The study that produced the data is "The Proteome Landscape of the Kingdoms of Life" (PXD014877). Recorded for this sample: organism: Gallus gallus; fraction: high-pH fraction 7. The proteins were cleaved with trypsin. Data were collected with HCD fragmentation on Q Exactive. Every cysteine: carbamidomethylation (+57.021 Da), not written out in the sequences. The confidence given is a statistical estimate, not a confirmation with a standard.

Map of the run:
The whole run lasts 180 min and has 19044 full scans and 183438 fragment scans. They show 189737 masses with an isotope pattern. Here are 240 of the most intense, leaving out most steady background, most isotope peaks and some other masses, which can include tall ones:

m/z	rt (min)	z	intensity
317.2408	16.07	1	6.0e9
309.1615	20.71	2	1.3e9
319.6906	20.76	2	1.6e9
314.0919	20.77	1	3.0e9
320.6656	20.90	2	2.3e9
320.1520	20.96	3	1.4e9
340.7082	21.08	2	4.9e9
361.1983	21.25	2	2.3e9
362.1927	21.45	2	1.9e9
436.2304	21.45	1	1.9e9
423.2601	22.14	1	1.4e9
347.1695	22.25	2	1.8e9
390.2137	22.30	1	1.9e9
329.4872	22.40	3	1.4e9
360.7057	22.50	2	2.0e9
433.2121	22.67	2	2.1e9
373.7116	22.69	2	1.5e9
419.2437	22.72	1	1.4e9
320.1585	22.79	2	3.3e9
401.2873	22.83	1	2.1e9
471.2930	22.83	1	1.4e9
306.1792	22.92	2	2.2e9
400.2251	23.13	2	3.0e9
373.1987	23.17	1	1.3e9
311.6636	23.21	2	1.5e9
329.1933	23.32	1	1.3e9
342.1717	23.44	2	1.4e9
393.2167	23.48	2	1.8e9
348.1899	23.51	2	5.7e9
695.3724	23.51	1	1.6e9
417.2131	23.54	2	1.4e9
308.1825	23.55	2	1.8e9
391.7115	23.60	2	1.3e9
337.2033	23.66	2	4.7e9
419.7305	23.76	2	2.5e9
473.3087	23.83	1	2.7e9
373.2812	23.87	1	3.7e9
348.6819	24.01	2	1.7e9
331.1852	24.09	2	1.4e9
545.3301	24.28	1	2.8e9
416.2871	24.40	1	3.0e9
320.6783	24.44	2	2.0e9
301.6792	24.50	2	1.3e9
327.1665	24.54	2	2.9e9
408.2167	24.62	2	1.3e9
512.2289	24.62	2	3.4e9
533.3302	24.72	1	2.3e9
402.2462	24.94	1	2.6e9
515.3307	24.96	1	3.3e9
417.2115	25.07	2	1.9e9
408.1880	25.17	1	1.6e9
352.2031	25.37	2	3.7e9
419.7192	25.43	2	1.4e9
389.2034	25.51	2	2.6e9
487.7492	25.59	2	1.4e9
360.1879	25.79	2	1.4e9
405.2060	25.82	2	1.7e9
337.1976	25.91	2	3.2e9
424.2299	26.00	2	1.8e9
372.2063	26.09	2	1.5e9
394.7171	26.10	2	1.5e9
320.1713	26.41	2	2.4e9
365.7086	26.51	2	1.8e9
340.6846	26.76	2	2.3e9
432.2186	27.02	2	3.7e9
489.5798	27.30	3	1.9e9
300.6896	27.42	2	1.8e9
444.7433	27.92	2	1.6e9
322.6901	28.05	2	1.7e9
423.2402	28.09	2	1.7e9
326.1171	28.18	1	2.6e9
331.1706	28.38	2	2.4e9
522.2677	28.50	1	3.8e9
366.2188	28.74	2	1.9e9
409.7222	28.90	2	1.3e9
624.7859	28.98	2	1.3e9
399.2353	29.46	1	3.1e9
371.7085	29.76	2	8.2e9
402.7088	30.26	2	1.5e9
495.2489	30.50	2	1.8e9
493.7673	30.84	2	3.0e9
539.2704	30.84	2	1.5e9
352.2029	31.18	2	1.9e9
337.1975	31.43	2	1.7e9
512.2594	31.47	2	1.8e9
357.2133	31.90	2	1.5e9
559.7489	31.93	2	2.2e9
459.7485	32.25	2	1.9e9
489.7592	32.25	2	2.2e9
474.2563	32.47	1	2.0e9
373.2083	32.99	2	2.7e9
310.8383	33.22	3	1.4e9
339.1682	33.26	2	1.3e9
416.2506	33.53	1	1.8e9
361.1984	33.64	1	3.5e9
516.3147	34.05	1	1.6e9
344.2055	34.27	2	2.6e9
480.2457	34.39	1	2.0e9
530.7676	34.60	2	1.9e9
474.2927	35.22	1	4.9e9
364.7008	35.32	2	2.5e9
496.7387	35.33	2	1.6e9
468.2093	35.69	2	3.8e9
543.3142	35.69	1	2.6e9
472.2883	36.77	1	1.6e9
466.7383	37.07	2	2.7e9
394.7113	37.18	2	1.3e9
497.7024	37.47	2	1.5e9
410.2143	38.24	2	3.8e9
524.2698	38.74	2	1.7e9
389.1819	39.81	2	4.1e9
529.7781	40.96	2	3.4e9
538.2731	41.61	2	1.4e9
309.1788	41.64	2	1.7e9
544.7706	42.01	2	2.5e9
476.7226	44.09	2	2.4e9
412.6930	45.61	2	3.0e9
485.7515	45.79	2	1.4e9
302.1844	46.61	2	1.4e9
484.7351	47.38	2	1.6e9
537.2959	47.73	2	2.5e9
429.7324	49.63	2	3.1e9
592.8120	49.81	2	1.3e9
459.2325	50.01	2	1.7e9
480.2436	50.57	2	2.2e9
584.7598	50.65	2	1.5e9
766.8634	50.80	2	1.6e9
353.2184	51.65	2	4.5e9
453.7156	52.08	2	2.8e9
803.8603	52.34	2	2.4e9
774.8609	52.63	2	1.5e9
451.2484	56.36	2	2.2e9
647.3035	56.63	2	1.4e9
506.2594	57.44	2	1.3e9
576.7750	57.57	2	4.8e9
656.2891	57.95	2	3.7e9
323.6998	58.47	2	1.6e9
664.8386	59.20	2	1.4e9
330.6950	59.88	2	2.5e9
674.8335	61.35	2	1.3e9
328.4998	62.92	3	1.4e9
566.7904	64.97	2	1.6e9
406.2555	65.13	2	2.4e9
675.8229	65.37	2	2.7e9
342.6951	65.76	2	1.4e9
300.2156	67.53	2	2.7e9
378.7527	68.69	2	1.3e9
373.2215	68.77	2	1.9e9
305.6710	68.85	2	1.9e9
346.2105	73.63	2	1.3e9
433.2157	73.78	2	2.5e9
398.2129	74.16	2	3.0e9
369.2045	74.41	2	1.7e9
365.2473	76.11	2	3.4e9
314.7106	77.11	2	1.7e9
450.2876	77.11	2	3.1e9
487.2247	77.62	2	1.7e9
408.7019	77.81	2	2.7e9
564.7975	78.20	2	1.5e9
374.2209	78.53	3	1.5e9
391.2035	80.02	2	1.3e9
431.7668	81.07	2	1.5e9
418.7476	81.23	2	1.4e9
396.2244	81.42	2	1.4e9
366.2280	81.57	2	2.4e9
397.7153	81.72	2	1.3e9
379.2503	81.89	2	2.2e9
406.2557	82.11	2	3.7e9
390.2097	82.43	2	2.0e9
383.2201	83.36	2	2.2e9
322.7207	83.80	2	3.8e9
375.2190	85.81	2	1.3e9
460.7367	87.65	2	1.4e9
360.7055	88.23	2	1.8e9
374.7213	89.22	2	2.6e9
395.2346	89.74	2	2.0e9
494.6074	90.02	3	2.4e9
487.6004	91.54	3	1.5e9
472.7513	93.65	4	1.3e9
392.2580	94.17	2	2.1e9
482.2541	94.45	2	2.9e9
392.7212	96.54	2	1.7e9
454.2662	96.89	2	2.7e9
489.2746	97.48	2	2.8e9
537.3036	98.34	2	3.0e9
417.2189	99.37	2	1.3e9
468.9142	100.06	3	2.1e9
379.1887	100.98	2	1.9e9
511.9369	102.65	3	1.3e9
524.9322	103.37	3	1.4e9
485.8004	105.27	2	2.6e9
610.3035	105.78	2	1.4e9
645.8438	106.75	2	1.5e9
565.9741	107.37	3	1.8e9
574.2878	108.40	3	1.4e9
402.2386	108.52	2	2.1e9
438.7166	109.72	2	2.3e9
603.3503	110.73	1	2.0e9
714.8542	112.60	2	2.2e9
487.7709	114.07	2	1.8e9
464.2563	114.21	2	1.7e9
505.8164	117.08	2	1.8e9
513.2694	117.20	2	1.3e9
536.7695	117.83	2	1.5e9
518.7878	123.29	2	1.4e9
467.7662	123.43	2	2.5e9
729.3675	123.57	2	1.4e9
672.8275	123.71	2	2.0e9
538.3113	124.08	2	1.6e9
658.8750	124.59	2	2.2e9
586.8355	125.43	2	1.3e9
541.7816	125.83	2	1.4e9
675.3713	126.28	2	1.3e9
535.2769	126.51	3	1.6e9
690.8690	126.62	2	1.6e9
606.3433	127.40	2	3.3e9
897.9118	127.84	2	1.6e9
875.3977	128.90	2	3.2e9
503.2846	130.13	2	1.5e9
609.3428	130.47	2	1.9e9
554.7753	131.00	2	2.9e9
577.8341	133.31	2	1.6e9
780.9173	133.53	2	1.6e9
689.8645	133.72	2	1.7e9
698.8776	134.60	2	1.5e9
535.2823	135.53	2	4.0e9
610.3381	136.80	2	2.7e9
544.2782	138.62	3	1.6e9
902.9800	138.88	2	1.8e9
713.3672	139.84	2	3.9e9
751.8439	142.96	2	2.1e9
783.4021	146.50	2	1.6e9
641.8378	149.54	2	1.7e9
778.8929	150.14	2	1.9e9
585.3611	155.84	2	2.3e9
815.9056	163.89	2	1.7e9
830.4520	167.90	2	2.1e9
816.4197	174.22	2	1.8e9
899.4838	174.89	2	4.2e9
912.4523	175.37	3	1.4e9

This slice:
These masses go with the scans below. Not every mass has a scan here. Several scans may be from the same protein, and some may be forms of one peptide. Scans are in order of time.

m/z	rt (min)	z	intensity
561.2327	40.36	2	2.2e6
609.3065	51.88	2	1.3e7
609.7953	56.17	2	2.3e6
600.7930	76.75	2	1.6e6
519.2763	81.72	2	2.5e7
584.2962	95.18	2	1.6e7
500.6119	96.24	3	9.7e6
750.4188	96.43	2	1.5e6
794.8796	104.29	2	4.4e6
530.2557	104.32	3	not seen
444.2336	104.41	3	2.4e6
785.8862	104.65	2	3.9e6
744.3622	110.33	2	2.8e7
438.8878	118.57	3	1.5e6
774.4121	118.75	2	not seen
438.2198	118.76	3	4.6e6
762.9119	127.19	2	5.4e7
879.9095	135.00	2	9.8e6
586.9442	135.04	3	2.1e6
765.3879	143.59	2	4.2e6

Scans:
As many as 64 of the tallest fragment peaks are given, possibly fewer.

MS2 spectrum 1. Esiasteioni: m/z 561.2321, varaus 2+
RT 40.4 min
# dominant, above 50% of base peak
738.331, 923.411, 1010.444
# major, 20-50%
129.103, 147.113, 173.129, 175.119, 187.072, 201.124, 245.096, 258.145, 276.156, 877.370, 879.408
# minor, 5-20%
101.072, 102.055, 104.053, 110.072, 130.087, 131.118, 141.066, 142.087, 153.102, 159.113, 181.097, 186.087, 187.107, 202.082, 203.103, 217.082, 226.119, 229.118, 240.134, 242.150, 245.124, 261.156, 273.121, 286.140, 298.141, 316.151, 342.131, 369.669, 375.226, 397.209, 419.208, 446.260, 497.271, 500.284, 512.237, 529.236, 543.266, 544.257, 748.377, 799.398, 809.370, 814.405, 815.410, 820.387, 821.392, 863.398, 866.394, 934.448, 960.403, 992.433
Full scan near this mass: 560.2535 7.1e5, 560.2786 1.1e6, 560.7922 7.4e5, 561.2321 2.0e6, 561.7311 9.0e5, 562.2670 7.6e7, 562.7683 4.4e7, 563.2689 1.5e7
Peak assignments: immonium E 102.055; immonium M 104.053; y1-H2O 129.103; y1-NH3 130.087; y1 147.113; b2-CH4SO 181.097; b2 245.096; y2 261.156; parent-CH4SO++ 529.236; y7 877.370; y8-CH4SO 960.403
Possible identities:
1) PM(ox)WEDDANK | tentative, 40%
Protein: Eukaryotic translation initiation factor 4E type 2 (EIF4E2, A0A8V0Z488), if the peptide is right

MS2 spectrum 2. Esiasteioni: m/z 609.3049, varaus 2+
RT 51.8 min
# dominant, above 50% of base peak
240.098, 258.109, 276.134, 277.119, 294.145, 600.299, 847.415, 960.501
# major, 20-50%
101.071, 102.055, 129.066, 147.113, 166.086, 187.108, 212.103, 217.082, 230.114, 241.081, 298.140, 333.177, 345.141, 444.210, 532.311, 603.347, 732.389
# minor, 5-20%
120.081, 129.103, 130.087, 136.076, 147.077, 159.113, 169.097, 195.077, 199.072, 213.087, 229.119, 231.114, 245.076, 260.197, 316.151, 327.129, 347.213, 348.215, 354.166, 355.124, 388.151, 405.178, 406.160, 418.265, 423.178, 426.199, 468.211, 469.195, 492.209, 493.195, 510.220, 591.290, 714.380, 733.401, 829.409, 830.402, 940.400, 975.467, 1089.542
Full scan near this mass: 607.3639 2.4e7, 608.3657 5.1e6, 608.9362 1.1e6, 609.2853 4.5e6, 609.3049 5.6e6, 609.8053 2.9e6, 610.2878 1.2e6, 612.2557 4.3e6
Peak assignments: a1 101.071; immonium E 102.055; y1-H2O 129.103; y1-NH3 130.087; y1 147.113; int. DE-CO 217.082; int. LD 229.119; a2 230.114; b2-H2O 240.098; b2-NH3 241.081; int. DE 245.076; b2 258.109; y2 260.197; b3-NH3 354.166; y4 418.265; b4-H2O 468.211; b4-NH3 469.195; y5 532.311; parent-H2O++ 600.299; y6 603.347; y7-H2O 714.380; y7 732.389; y8-H2O 829.409; y8 847.415; b9-H2O 940.400; y9 960.501; y10 1089.542
Possible identities:
1) QELDEANGTIK | confident, 99%
Protein: Unk zinc finger (UNK, F1P3C2)

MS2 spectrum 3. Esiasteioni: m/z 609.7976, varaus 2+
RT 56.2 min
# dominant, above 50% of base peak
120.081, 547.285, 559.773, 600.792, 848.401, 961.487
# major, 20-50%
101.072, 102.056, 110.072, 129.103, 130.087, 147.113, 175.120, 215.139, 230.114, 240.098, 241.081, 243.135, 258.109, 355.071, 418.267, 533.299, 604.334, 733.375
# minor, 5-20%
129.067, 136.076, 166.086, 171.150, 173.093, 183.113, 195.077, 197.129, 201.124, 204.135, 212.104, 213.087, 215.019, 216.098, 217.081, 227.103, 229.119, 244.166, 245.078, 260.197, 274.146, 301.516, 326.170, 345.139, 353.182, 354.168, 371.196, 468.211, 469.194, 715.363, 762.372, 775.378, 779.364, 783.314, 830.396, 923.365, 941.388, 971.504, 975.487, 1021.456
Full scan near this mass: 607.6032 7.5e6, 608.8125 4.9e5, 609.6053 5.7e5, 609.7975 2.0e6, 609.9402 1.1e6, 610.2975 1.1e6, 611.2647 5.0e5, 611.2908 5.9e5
Relative to scan 2, the neutral mass is about 0.99 Da heavier. The peaks in common include scan 2's b2, y1, y2 and y4. Moved by the same mass: that scan's y5 to 533.299, y6 to 604.334, y7 to 733.375, y8 to 848.401, y9 to 961.487.
Peak assignments: a1 101.072; immonium E 102.056; y1-H2O 129.103; y1-NH3 130.087; y1 147.113; int. TI-H2O 197.129; int. LD-CO 201.124; int. TI 215.139; int. DE-CO 217.081; int. LD 229.119; a2 230.114; b2-H2O 240.098; b2-NH3 241.081; int. EL 243.135; int. DE 245.078; b2 258.109; y2 260.197; int. AN(deam)GT 345.139; b3-H2O 353.182; b3-NH3 354.168; b3 371.196; y4 418.267; b4-H2O 468.211; b4-NH3 469.194; y5 533.299; parent-H2O++ 600.792; y6 604.334; y7-H2O 715.363; y7 733.375; b7-H2O 783.314; y8-H2O 830.396; y8 848.401; b9-H2O 941.388; y9 961.487
Possible identities:
1) QELDEAN(deam)GTIK | confident, 99%
Protein: Unk zinc finger (UNK, F1P3C2)

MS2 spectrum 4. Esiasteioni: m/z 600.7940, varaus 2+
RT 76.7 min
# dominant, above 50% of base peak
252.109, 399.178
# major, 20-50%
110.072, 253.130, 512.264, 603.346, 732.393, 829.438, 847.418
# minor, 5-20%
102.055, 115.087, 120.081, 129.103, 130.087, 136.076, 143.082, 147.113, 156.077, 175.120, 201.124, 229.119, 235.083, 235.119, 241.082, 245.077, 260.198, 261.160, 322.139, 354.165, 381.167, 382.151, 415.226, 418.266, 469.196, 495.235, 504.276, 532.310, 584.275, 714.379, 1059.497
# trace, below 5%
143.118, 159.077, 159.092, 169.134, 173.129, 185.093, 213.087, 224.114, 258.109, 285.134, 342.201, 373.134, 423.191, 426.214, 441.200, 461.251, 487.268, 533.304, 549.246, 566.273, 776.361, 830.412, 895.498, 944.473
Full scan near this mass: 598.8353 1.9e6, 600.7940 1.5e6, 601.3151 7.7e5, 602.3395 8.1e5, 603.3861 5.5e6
Compared with scan 2, this peptide measures about 17.02 Da lighter. The peaks in common include scan 2's y1, y2, y4, y5, y6, y7 and y8. Moved by the same mass: scan 2's b2 to 241.082.
Peak assignments: immonium E 102.055; y1-H2O 129.103; y1-NH3 130.087; y1 147.113; a2 213.087; b2 241.082; y2 260.198; b3 354.165; y4 418.266; a4 441.200; b4 469.196; y5 532.310; y6 603.346; y7-H2O 714.379; y7 732.393; y8 847.418
Possible identities:
1) (pyro)-QELDEANGTIK | fairly confident, 90%
Protein: Unk zinc finger (UNK, F1P3C2)

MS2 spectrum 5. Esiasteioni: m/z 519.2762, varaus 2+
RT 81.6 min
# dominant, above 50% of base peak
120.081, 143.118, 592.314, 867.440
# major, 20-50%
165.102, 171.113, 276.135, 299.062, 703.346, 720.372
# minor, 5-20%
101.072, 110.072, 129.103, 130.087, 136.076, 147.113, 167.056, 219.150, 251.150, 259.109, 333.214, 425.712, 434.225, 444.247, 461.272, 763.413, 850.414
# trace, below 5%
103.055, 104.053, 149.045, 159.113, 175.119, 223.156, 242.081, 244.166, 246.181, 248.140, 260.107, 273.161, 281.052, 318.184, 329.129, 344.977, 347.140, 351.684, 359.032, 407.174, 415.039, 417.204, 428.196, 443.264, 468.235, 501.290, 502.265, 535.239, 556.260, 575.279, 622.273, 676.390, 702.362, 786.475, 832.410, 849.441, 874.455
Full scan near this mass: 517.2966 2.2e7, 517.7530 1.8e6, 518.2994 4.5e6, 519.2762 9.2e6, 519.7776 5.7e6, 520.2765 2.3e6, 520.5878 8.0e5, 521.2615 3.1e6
Peak assignments: immonium Q 101.072; immonium M 104.053; immonium F 120.081; y1-H2O 129.103; y1-NH3 130.087; a2 143.118; y1 147.113; b2 171.113; y2 246.181; int. FQ-CO 248.140; int. QM 260.107; int. FQ 276.135; b3 318.184; int. MQS-H2O 329.129; y3 333.214; int. MQS 347.140; y6-H2O++ 351.684; int. FQM 407.174; y7-NH3++ 425.712; y7++ 434.225; y4-H2O 443.264; y4-NH3 444.247; y4 461.272; y5 592.314; y6-H2O 702.362; y6-NH3 703.346; y6 720.372; y7-NH3 850.414; y7 867.440
Possible identities:
1) AVFQMQSVK | confident, 99%
Protein: Unk zinc finger (UNK, F1P3C2)

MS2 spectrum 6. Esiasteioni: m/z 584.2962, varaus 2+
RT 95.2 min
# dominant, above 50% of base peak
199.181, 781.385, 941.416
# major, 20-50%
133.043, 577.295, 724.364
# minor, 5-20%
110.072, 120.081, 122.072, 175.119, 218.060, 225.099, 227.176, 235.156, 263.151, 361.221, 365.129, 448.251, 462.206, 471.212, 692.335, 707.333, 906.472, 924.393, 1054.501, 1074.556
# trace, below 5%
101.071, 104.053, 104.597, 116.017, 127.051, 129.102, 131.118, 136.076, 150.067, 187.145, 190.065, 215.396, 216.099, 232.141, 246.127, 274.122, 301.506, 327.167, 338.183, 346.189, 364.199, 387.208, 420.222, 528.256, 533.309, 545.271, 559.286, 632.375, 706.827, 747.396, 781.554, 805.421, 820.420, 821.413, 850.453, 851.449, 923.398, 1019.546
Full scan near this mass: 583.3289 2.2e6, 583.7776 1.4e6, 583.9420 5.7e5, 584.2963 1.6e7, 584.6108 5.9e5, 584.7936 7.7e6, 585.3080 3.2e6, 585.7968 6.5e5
Peak assignments: immonium F 120.081; immonium C(cam) 133.043; y1 175.119; int. CG-CO 190.065; a2 199.181; int. CG 218.060; b2 227.176; int. LC-CO 246.127; int. LC 274.122; y3 361.221; int. CGF 365.129; b3 387.208; y4 448.251; y8-H2O++ 462.206; y8++ 471.212; y5-H2O 559.286; y5 577.295; y6-NH3 707.333; y6 724.364; y7 781.385; y8-H2O 923.398; y8-NH3 924.393; y8 941.416; y9 1054.501
Possible identities:
1) LLCGFESSVR | confident, 99%
Protein: Telomerase Cajal body protein 1 (WRAP53, A0A8V0X313)

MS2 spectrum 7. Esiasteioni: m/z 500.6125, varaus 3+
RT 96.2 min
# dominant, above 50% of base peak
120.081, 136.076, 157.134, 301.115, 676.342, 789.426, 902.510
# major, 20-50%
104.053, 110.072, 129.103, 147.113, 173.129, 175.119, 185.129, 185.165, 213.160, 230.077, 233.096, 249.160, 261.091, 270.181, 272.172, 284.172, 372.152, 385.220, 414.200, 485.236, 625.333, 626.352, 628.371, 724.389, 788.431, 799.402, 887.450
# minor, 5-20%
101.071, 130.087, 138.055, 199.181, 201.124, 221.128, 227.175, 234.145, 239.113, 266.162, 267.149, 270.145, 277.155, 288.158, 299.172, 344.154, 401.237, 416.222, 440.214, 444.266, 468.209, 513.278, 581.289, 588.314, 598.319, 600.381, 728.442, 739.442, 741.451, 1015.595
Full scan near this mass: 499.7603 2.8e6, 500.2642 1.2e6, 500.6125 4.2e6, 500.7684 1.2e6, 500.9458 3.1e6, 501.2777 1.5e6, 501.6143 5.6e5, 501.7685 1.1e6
Peak assignments: immonium Q 101.071; immonium H 110.072; y1-H2O 129.103; y1-NH3 130.087; immonium Y 136.076; y1 147.113; a2 157.134; b2 185.129; y2-H2O 266.162; y2-NH3 267.149; y2 284.172; int. NAI 299.172; int. ADN 301.115; int. ADNA 372.152; y3 385.220; b4 414.200; b5-NH3 468.209; b5 485.236; y4 513.278; b6-NH3 581.289; b6 598.319; y5 676.342; y6 789.426; y7 902.510; y8 1015.595
Possible identities:
1) LADNAIIIYQTHK | confident, 99%
Protein: Ceramide transfer protein (CERT1, Q9GKI7, Bos taurus)

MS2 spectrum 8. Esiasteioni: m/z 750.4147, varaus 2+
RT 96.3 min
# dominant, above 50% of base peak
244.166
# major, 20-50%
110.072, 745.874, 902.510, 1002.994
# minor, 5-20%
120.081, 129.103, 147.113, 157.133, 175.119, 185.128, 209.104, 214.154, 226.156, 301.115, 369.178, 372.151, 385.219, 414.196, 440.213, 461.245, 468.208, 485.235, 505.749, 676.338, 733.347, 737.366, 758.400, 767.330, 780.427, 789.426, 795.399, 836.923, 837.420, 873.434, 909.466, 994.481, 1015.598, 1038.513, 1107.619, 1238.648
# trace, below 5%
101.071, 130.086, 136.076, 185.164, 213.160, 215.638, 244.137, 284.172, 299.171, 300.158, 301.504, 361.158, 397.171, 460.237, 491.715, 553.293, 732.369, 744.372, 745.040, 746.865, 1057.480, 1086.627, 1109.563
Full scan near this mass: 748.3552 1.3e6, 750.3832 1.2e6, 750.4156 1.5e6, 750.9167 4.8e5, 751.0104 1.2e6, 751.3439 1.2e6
The same neutral mass as scan 7, at another charge and at about the same time. Recurring here: scan 7's b5, y1, y2, y3, y5, y6, y7 and y8.
Peak assignments: immonium Q 101.071; immonium H 110.072; y1-H2O 129.103; y1-NH3 130.086; immonium Y 136.076; y1 147.113; a2 157.133; b2 185.128; y2 284.172; int. NAI 299.171; b3 300.158; int. ADN 301.115; int. ADNA 372.151; y3 385.219; b4-NH3 397.171; b4 414.196; b5-NH3 468.208; b5 485.235; y5 676.338; y6 789.426; y7 902.510; y8 1015.598; y9 1086.627
Possible identities:
1) LADNAIIIYQTHK | confident, 99%
Protein: Ceramide transfer protein (CERT1, Q9GKI7, Bos taurus)

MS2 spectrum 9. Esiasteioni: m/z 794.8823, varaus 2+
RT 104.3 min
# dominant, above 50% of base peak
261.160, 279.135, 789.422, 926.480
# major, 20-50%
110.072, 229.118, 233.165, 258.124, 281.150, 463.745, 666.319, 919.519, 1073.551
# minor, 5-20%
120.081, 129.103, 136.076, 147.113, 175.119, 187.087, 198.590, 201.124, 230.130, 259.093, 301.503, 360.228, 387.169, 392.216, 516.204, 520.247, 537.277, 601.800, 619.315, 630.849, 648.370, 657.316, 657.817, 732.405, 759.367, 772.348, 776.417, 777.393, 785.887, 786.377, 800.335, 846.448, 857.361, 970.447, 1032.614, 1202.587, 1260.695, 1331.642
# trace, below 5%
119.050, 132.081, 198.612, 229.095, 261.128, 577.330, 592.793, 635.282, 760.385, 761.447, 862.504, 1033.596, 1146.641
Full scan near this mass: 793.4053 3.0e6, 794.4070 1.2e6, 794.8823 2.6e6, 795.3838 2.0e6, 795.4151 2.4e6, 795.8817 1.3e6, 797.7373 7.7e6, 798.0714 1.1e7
Peak assignments: immonium H 110.072; immonium F 120.081; y1 175.119; a2 230.130; b2 258.124; int. EE 259.093; b3 387.169; y9++ 463.745; b4 516.204; y5 520.247; y10++ 537.277; y11-H2O++ 592.793; y11++ 601.800; y6 619.315; y12-H2O++ 657.316; y12-NH3++ 657.817; y12++ 666.319; y7 732.405; y13++ 759.367; parent-H2O++ 785.887; parent-NH3++ 786.377; y8 789.422; b6 800.335; b7 857.361; y9 926.480; b8 970.447; y10 1073.551; y11 1202.587; y12 1331.642
Possible identities:
1) AWEEFHGLVNSSGR | confident, 99%
Protein: Eukaryotic translation initiation factor 4E type 2 (EIF4E2, A0A8V0Z488)

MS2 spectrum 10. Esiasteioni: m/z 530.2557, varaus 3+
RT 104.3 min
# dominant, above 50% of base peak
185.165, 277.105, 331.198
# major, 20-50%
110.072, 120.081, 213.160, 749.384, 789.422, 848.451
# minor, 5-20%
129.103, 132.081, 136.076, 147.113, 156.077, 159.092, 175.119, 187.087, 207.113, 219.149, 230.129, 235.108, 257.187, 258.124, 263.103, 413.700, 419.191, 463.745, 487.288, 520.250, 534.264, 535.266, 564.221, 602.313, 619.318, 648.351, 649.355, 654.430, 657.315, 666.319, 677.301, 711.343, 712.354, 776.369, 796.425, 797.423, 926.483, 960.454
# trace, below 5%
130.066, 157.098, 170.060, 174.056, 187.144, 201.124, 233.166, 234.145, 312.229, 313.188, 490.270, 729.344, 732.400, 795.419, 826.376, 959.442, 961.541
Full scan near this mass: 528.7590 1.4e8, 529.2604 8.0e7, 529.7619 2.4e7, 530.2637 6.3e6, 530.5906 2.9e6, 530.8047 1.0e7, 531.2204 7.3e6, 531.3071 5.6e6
The same neutral mass as scan 9, in a different charge state and at about the same time. The peaks in common include that scan's y1, y5, y6, y7, y8, y9, y9++ and y12++.
Peak assignments: immonium H 110.072; immonium F 120.081; immonium W 159.092; y1 175.119; a2 230.129; b2 258.124; y9++ 463.745; y5 520.250; y6 619.318; y12-H2O++ 657.315; y12++ 666.319; y7 732.400; y8 789.422; y9 926.483
Possible identities:
1) AWEEFHGLVNSSGR | confident, 98%
Protein: Eukaryotic translation initiation factor 4E type 2 (EIF4E2, A0A8V0Z488)

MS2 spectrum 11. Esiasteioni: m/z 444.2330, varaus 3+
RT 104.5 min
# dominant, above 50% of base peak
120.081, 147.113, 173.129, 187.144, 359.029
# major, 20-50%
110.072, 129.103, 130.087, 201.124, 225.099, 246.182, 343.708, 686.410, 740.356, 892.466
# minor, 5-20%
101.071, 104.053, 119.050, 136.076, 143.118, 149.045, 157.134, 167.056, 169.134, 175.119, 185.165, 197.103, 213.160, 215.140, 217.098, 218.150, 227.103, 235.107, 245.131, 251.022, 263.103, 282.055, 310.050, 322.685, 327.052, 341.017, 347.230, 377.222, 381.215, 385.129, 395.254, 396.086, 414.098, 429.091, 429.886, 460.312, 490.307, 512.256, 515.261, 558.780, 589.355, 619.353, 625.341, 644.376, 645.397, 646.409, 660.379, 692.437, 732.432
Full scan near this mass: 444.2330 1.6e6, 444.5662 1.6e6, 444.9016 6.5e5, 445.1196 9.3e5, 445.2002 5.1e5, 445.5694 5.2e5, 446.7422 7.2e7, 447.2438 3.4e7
Peak assignments: immonium M 104.053; immonium H 110.072; y1-H2O 129.103; y1-NH3 130.087; y1 147.113; a2 187.144; b2 215.140; y2 246.182; y3 377.222; int. SHC 385.129; y4 490.307; y8++ 515.261; y9++ 558.780; y5 619.353; y6 732.432; y7 892.466
Possible identities:
1) TLSHCIELMVK | confident, 99%
Protein: Ceramide transfer protein (CERT1, Q9GKI7, Bos taurus)

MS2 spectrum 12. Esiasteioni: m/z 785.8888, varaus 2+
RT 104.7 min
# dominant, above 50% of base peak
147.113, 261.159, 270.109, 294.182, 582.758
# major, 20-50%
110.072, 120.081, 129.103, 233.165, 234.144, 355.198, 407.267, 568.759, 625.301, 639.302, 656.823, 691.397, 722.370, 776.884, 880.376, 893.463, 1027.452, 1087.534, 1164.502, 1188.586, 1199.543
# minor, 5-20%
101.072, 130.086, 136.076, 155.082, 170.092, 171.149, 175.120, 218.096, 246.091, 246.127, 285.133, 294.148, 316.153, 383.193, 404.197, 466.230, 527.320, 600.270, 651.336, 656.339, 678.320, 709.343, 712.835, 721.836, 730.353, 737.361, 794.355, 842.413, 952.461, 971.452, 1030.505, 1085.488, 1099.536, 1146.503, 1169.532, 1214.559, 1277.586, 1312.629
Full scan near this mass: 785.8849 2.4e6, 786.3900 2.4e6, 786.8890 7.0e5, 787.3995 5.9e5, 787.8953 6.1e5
Peak assignments: immonium H 110.072; immonium F 120.081; y1-H2O 129.103; y1-NH3 130.086; y1 147.113; b2 155.082; int. LF-CO 233.165; int. LF 261.159; b3 270.109; int. FH 285.133; y2 294.182; a4 355.198; b4 383.193; y3 407.267; b5-H2O 466.230; b11++ 582.758; b12++ 639.302; y11++ 651.336; b7 678.320; y5 691.397; b13++ 712.835; y13++ 737.361; parent-H2O++ 776.884; b9 880.376; y7 893.463; b10 1027.452; y8 1030.505; y9 1087.534; b11-H2O 1146.503; b11 1164.502; y10 1188.586; b12 1277.586
Possible identities:
1) PGDLTGHSDFHLFK | confident, 99%
Protein: Eukaryotic translation initiation factor 4E type 2 (EIF4E2, A0A8V0Z488)

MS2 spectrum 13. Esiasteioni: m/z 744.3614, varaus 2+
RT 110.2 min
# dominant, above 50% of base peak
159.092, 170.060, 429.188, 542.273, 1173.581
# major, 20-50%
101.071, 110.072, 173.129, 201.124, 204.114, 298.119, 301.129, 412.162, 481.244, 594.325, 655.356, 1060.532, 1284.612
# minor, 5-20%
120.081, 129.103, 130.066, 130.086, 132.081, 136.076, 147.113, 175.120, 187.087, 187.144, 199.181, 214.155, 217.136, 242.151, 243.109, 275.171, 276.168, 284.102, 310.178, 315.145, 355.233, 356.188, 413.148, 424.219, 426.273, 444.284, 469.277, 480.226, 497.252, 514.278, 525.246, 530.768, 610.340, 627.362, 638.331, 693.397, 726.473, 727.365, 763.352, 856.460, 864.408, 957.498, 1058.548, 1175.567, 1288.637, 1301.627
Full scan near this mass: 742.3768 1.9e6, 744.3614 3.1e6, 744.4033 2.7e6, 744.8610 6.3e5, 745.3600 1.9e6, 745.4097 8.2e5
Peak assignments: immonium Q 101.071; y1-H2O 129.103; y1-NH3 130.086; immonium Y 136.076; y1 147.113; immonium W 159.092; b2-NH3 298.119; y2 310.178; b2 315.145; b3-H2O 412.162; b3-NH3 413.148; y3 424.219; y4 481.244; y5 594.325; y6 693.397; y7 856.460; y8 957.498; y9 1058.548; y10 1173.581; y11-NH3 1284.612; y11 1301.627
Possible identities:
1) WQDTTYVLGNYK | confident, 99%
Protein: Unk zinc finger (UNK, F1P3C2)

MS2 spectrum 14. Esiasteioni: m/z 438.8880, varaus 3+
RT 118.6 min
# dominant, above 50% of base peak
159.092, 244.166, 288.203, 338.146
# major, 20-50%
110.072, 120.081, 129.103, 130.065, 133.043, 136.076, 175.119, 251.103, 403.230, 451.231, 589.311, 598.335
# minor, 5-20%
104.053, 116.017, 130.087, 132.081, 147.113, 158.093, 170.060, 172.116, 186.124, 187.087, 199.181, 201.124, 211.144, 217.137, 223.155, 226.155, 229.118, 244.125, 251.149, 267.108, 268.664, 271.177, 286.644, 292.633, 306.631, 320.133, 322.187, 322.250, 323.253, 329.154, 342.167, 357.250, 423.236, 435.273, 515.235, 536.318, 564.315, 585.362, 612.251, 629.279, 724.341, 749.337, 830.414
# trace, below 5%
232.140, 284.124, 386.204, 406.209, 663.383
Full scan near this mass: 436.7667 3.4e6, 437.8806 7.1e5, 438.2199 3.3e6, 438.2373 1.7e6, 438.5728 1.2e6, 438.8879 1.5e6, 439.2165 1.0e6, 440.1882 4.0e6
Peak assignments: immonium H 110.072; immonium C(cam) 133.043; y1-NH3 158.093; immonium W 159.092; y1 175.119; int. DL-CO 201.124; int. HI-CO 223.155; int. DL 229.118; int. HI 251.149; int. EH 267.108; y2-NH3 271.177; y4-NH3++ 286.644; y2 288.203; b3-H2O 320.133; b3 338.146; y3-NH3 386.204; y3 403.230; a4 423.236; b4 451.231; a5 536.318; b5 564.315; y4 589.311; b6 724.341; y5 749.337
Possible identities:
1) AEHILCWDLR picked at isotope +2 | confident, 99%
Protein: Telomerase Cajal body protein 1 (WRAP53, A0A8V0X313)

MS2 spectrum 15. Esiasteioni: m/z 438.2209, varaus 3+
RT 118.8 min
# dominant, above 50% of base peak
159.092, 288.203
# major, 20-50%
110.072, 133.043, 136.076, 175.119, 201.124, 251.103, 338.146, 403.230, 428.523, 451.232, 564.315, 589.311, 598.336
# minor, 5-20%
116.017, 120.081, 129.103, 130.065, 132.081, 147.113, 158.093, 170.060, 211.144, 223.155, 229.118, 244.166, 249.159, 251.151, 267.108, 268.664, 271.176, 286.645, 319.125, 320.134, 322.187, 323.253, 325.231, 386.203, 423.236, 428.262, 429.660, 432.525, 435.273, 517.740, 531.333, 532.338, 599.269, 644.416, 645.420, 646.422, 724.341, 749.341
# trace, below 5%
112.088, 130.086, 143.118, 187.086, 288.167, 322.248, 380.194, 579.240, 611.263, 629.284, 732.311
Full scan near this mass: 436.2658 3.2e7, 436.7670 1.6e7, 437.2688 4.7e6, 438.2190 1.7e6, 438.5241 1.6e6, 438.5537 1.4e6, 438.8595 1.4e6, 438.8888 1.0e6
Peak assignments: immonium H 110.072; immonium R-NH3 112.088; immonium C(cam) 133.043; y1-NH3 158.093; immonium W 159.092; y1 175.119; int. DL-CO 201.124; int. HI-CO 223.155; int. DL 229.118; int. HI 251.151; int. EH 267.108; y2-NH3 271.176; y4-NH3++ 286.645; y2 288.203; b3-H2O 320.134; b3 338.146; int. EHI 380.194; y3-NH3 386.203; y3 403.230; a4 423.236; b4 451.232; b5 564.315; y4 589.311; b6 724.341; y5-NH3 732.311; y5 749.341
Possible identities:
1) AEHILCWDLR | confident, 99%
Protein: Telomerase Cajal body protein 1 (WRAP53, A0A8V0X313)

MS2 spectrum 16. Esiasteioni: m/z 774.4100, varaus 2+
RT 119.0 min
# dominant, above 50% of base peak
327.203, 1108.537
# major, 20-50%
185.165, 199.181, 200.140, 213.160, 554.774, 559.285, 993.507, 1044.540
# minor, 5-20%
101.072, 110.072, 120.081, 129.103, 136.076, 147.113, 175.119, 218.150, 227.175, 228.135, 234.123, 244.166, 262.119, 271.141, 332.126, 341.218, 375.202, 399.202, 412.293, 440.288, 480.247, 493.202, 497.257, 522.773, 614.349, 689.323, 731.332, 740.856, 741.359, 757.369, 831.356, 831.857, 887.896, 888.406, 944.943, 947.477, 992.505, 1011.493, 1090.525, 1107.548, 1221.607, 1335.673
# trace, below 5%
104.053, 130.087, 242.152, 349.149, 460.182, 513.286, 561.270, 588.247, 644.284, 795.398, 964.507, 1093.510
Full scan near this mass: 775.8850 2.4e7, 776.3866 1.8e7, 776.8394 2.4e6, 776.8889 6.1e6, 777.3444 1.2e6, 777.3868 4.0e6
Peak assignments: immonium M 104.053; y1-H2O 129.103; y1-NH3 130.087; immonium Y 136.076; y1 147.113; a2 185.165; b2 213.160; b3 327.203; int. LNL 341.218; a4 412.293; b4 440.288; y9-CH4SO++ 522.773; y9++ 554.774; y8 1011.493; y9-CH4SO 1044.540; y9-H2O 1090.525; y9 1108.537; y11 1335.673
Possible identities:
1) VLNLPPNTIM(ox)EYK | leaning, 75%
Protein: Eukaryotic translation initiation factor 4E type 2 (EIF4E2, A0A8V0Z488), if the peptide is right

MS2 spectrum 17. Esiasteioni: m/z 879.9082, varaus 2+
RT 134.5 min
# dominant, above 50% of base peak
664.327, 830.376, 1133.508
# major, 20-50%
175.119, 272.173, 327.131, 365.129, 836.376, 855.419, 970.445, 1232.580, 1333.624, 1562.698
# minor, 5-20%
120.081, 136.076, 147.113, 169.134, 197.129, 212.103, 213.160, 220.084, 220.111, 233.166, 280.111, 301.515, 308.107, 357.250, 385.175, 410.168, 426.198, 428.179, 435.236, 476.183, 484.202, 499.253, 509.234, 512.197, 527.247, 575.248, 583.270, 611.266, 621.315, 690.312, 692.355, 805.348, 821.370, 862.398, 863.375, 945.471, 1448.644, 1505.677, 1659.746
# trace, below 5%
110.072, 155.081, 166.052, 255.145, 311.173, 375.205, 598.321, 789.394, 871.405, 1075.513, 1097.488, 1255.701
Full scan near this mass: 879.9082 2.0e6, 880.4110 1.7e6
Peak assignments: immonium Y 136.076; int. PG 155.081; a2 169.134; y1 175.119; b2 197.129; int. PGG 212.103; y2-NH3 255.145; y2 272.173; b4 311.173; int. PGGD 327.131; b5 426.198; int. PGGDT 428.179; y3 435.236; a6 499.253; b6-H2O 509.234; b6 527.247; y4 621.315; y5 692.355; y14-H2O++ 821.370; y14++ 830.376; y6 855.419; parent-NH3++ 871.405; y7 970.445; y8 1133.508; y9 1232.580; y10 1333.624; y11 1448.644; y12 1505.677; y13 1562.698; y14 1659.746
Possible identities:
1) VPGGDTVYDYAWYPR | confident, 99%
Protein: Telomerase Cajal body protein 1 (WRAP53, A0A8V0X313)

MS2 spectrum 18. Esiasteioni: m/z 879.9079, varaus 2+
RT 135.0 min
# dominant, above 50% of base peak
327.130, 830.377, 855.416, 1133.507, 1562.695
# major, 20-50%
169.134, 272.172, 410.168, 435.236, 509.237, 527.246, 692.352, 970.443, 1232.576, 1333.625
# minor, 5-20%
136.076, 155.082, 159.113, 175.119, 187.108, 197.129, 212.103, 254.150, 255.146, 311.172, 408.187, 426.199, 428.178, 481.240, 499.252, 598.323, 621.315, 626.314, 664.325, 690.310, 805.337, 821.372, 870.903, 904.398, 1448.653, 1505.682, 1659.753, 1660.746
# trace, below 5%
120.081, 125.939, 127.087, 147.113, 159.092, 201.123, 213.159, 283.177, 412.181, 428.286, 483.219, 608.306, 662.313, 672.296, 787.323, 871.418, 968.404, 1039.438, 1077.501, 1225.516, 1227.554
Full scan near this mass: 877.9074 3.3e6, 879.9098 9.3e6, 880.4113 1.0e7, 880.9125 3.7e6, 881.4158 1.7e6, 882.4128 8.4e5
The same precursor as scan 17. The peaks in common include that scan's y8, y9, y10, y11, y12, y13, y14 and y14++.
Peak assignments: int. PG-CO 127.087; immonium Y 136.076; int. PG 155.082; immonium W 159.092; a2 169.134; y1 175.119; b2 197.129; int. TV 201.123; int. PGG 212.103; b3 254.150; y2-NH3 255.146; y2 272.172; a4 283.177; b4 311.172; int. PGGD 327.130; b5-H2O 408.187; b5 426.199; int. PGGDT 428.178; y3 435.236; a6 499.252; b6-H2O 509.237; b6 527.246; a7 598.323; b7-H2O 608.306; y4 621.315; b7 626.314; y5 692.352; y14-H2O++ 821.372; y14++ 830.377; y6 855.416; parent-H2O++ 870.903; b9 904.398; y7 970.443; y8 1133.507; y9 1232.576; y10 1333.625; y11 1448.653; y12 1505.682; y13 1562.695; y14 1659.753; y14 isotope 1660.746
Possible identities:
1) VPGGDTVYDYAWYPR | confident, 99%
Protein: Telomerase Cajal body protein 1 (WRAP53, A0A8V0X313)

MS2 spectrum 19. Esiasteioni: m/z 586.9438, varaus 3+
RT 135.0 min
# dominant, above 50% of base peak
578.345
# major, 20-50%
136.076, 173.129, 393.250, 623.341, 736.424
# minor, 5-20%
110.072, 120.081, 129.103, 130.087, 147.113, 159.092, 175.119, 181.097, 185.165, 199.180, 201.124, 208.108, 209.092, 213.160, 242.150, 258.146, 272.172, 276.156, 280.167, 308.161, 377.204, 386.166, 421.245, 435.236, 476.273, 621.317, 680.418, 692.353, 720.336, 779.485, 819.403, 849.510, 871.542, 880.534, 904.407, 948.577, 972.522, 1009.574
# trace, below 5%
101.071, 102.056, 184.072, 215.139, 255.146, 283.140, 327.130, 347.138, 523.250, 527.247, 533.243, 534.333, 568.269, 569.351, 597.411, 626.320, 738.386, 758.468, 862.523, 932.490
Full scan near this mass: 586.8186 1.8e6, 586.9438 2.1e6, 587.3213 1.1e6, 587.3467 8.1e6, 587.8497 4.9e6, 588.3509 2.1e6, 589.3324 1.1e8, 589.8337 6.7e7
The same neutral mass as scan 17, at another charge. The peaks in common include scan 17's b6, y1, y2, y3, y4 and y5.
Peak assignments: immonium Y 136.076; immonium W 159.092; y1 175.119; y2-NH3 255.146; y2 272.172; y3 435.236; b6 527.247; y4 621.317; b7 626.320; y5 692.353; b9 904.407
Possible identities:
1) VPGGDTVYDYAWYPR | fairly confident, 90%
Protein: Telomerase Cajal body protein 1 (WRAP53, A0A8V0X313)
Another precursor seems to contribute: QPVLIFVTEK (2+, m/z 587.35): y1 147.113; y2 276.156; y3 377.204; y4 476.273; y5 623.341; y6 736.424; y7 849.510; y8 948.577

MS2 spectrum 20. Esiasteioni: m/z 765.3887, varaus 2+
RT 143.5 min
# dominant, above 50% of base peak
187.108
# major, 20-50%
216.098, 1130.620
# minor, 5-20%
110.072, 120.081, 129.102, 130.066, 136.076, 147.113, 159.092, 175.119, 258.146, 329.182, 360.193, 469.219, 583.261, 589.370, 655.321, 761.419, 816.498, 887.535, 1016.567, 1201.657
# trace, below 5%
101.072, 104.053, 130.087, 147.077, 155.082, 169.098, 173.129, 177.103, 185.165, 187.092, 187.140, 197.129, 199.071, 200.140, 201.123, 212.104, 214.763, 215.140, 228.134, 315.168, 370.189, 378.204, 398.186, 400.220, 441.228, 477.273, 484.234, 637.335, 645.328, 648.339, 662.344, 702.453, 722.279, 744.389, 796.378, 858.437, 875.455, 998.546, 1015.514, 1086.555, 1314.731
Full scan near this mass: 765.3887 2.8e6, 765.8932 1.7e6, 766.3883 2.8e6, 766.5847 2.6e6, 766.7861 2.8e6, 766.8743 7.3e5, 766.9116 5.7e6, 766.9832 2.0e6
Peak assignments: immonium Y 136.076; int. PG 155.082; immonium W 159.092; y2-H2O 169.098; y2 187.108; b2-H2O 197.129; int. NP 212.104; b2 215.140; y3 258.146; b3-H2O 360.193; b3 378.204; int. PGGW 398.186; int. PGGWA 469.219; b4 477.273; b6-NH3 645.328; y7 655.321; b6 662.344; b7-NH3 744.389; b7 761.419; b8-NH3 858.437; b8 875.455; b11 1086.555
Possible identities:
1) ITYVANVNPGGWAPA | confident, 99%
Protein: Ceramide transfer protein (CERT1, Q9GKI7, Bos taurus)

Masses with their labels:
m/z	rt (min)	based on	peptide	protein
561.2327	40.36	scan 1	PM(ox)WEDDANK (only a guess)	EIF4E2, if the peptide is right
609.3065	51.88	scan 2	QELDEANGTIK	UNK
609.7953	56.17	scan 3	QELDEAN(deam)GTIK	UNK
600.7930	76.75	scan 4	(pyro)-QELDEANGTIK	UNK
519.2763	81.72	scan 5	AVFQMQSVK	UNK
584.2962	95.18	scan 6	LLCGFESSVR	WRAP53
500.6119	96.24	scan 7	LADNAIIIYQTHK	CERT1
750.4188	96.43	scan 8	LADNAIIIYQTHK	CERT1
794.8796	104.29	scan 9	AWEEFHGLVNSSGR	EIF4E2
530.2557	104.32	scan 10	AWEEFHGLVNSSGR	EIF4E2
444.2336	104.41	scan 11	TLSHCIELMVK	CERT1
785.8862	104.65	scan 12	PGDLTGHSDFHLFK	EIF4E2
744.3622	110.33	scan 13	WQDTTYVLGNYK	UNK
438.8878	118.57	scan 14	AEHILCWDLR picked at isotope +2	WRAP53
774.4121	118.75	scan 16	VLNLPPNTIM(ox)EYK (uncertain)	EIF4E2, if the peptide is right
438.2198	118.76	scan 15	AEHILCWDLR	WRAP53
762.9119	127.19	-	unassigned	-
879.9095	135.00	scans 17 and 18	VPGGDTVYDYAWYPR	WRAP53
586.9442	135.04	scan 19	VPGGDTVYDYAWYPR	WRAP53
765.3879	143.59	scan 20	ITYVANVNPGGWAPA	CERT1

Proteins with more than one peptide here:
- Scans 2, 3, 4, 5 and 13: 3 peptides of Unk zinc finger (UNK, F1P3C2). These scans cover residues 204-215, 667-677 and 775-783 of its 825 residues.
- Scans 6, 14, 15, 17, 18 and 19: 3 peptides of Telomerase Cajal body protein 1 (WRAP53, A0A8V0X313). These scans cover residues 118-132, 190-199 and 287-296 of its 673 residues.
- Scans 7, 8, 11 and 20: 3 peptides of Ceramide transfer protein (CERT1, Q9GKI7, Bos taurus). These scans cover residues 258-268, 484-496 and 577-591 of its 624 residues.
- Scans 9, 10 and 12: 2 peptides of Eukaryotic translation initiation factor 4E type 2 (EIF4E2, A0A8V0Z488). These scans cover residues 104-117 and 262-275 of its 275 residues. Scans 1 and 16 may belong here too.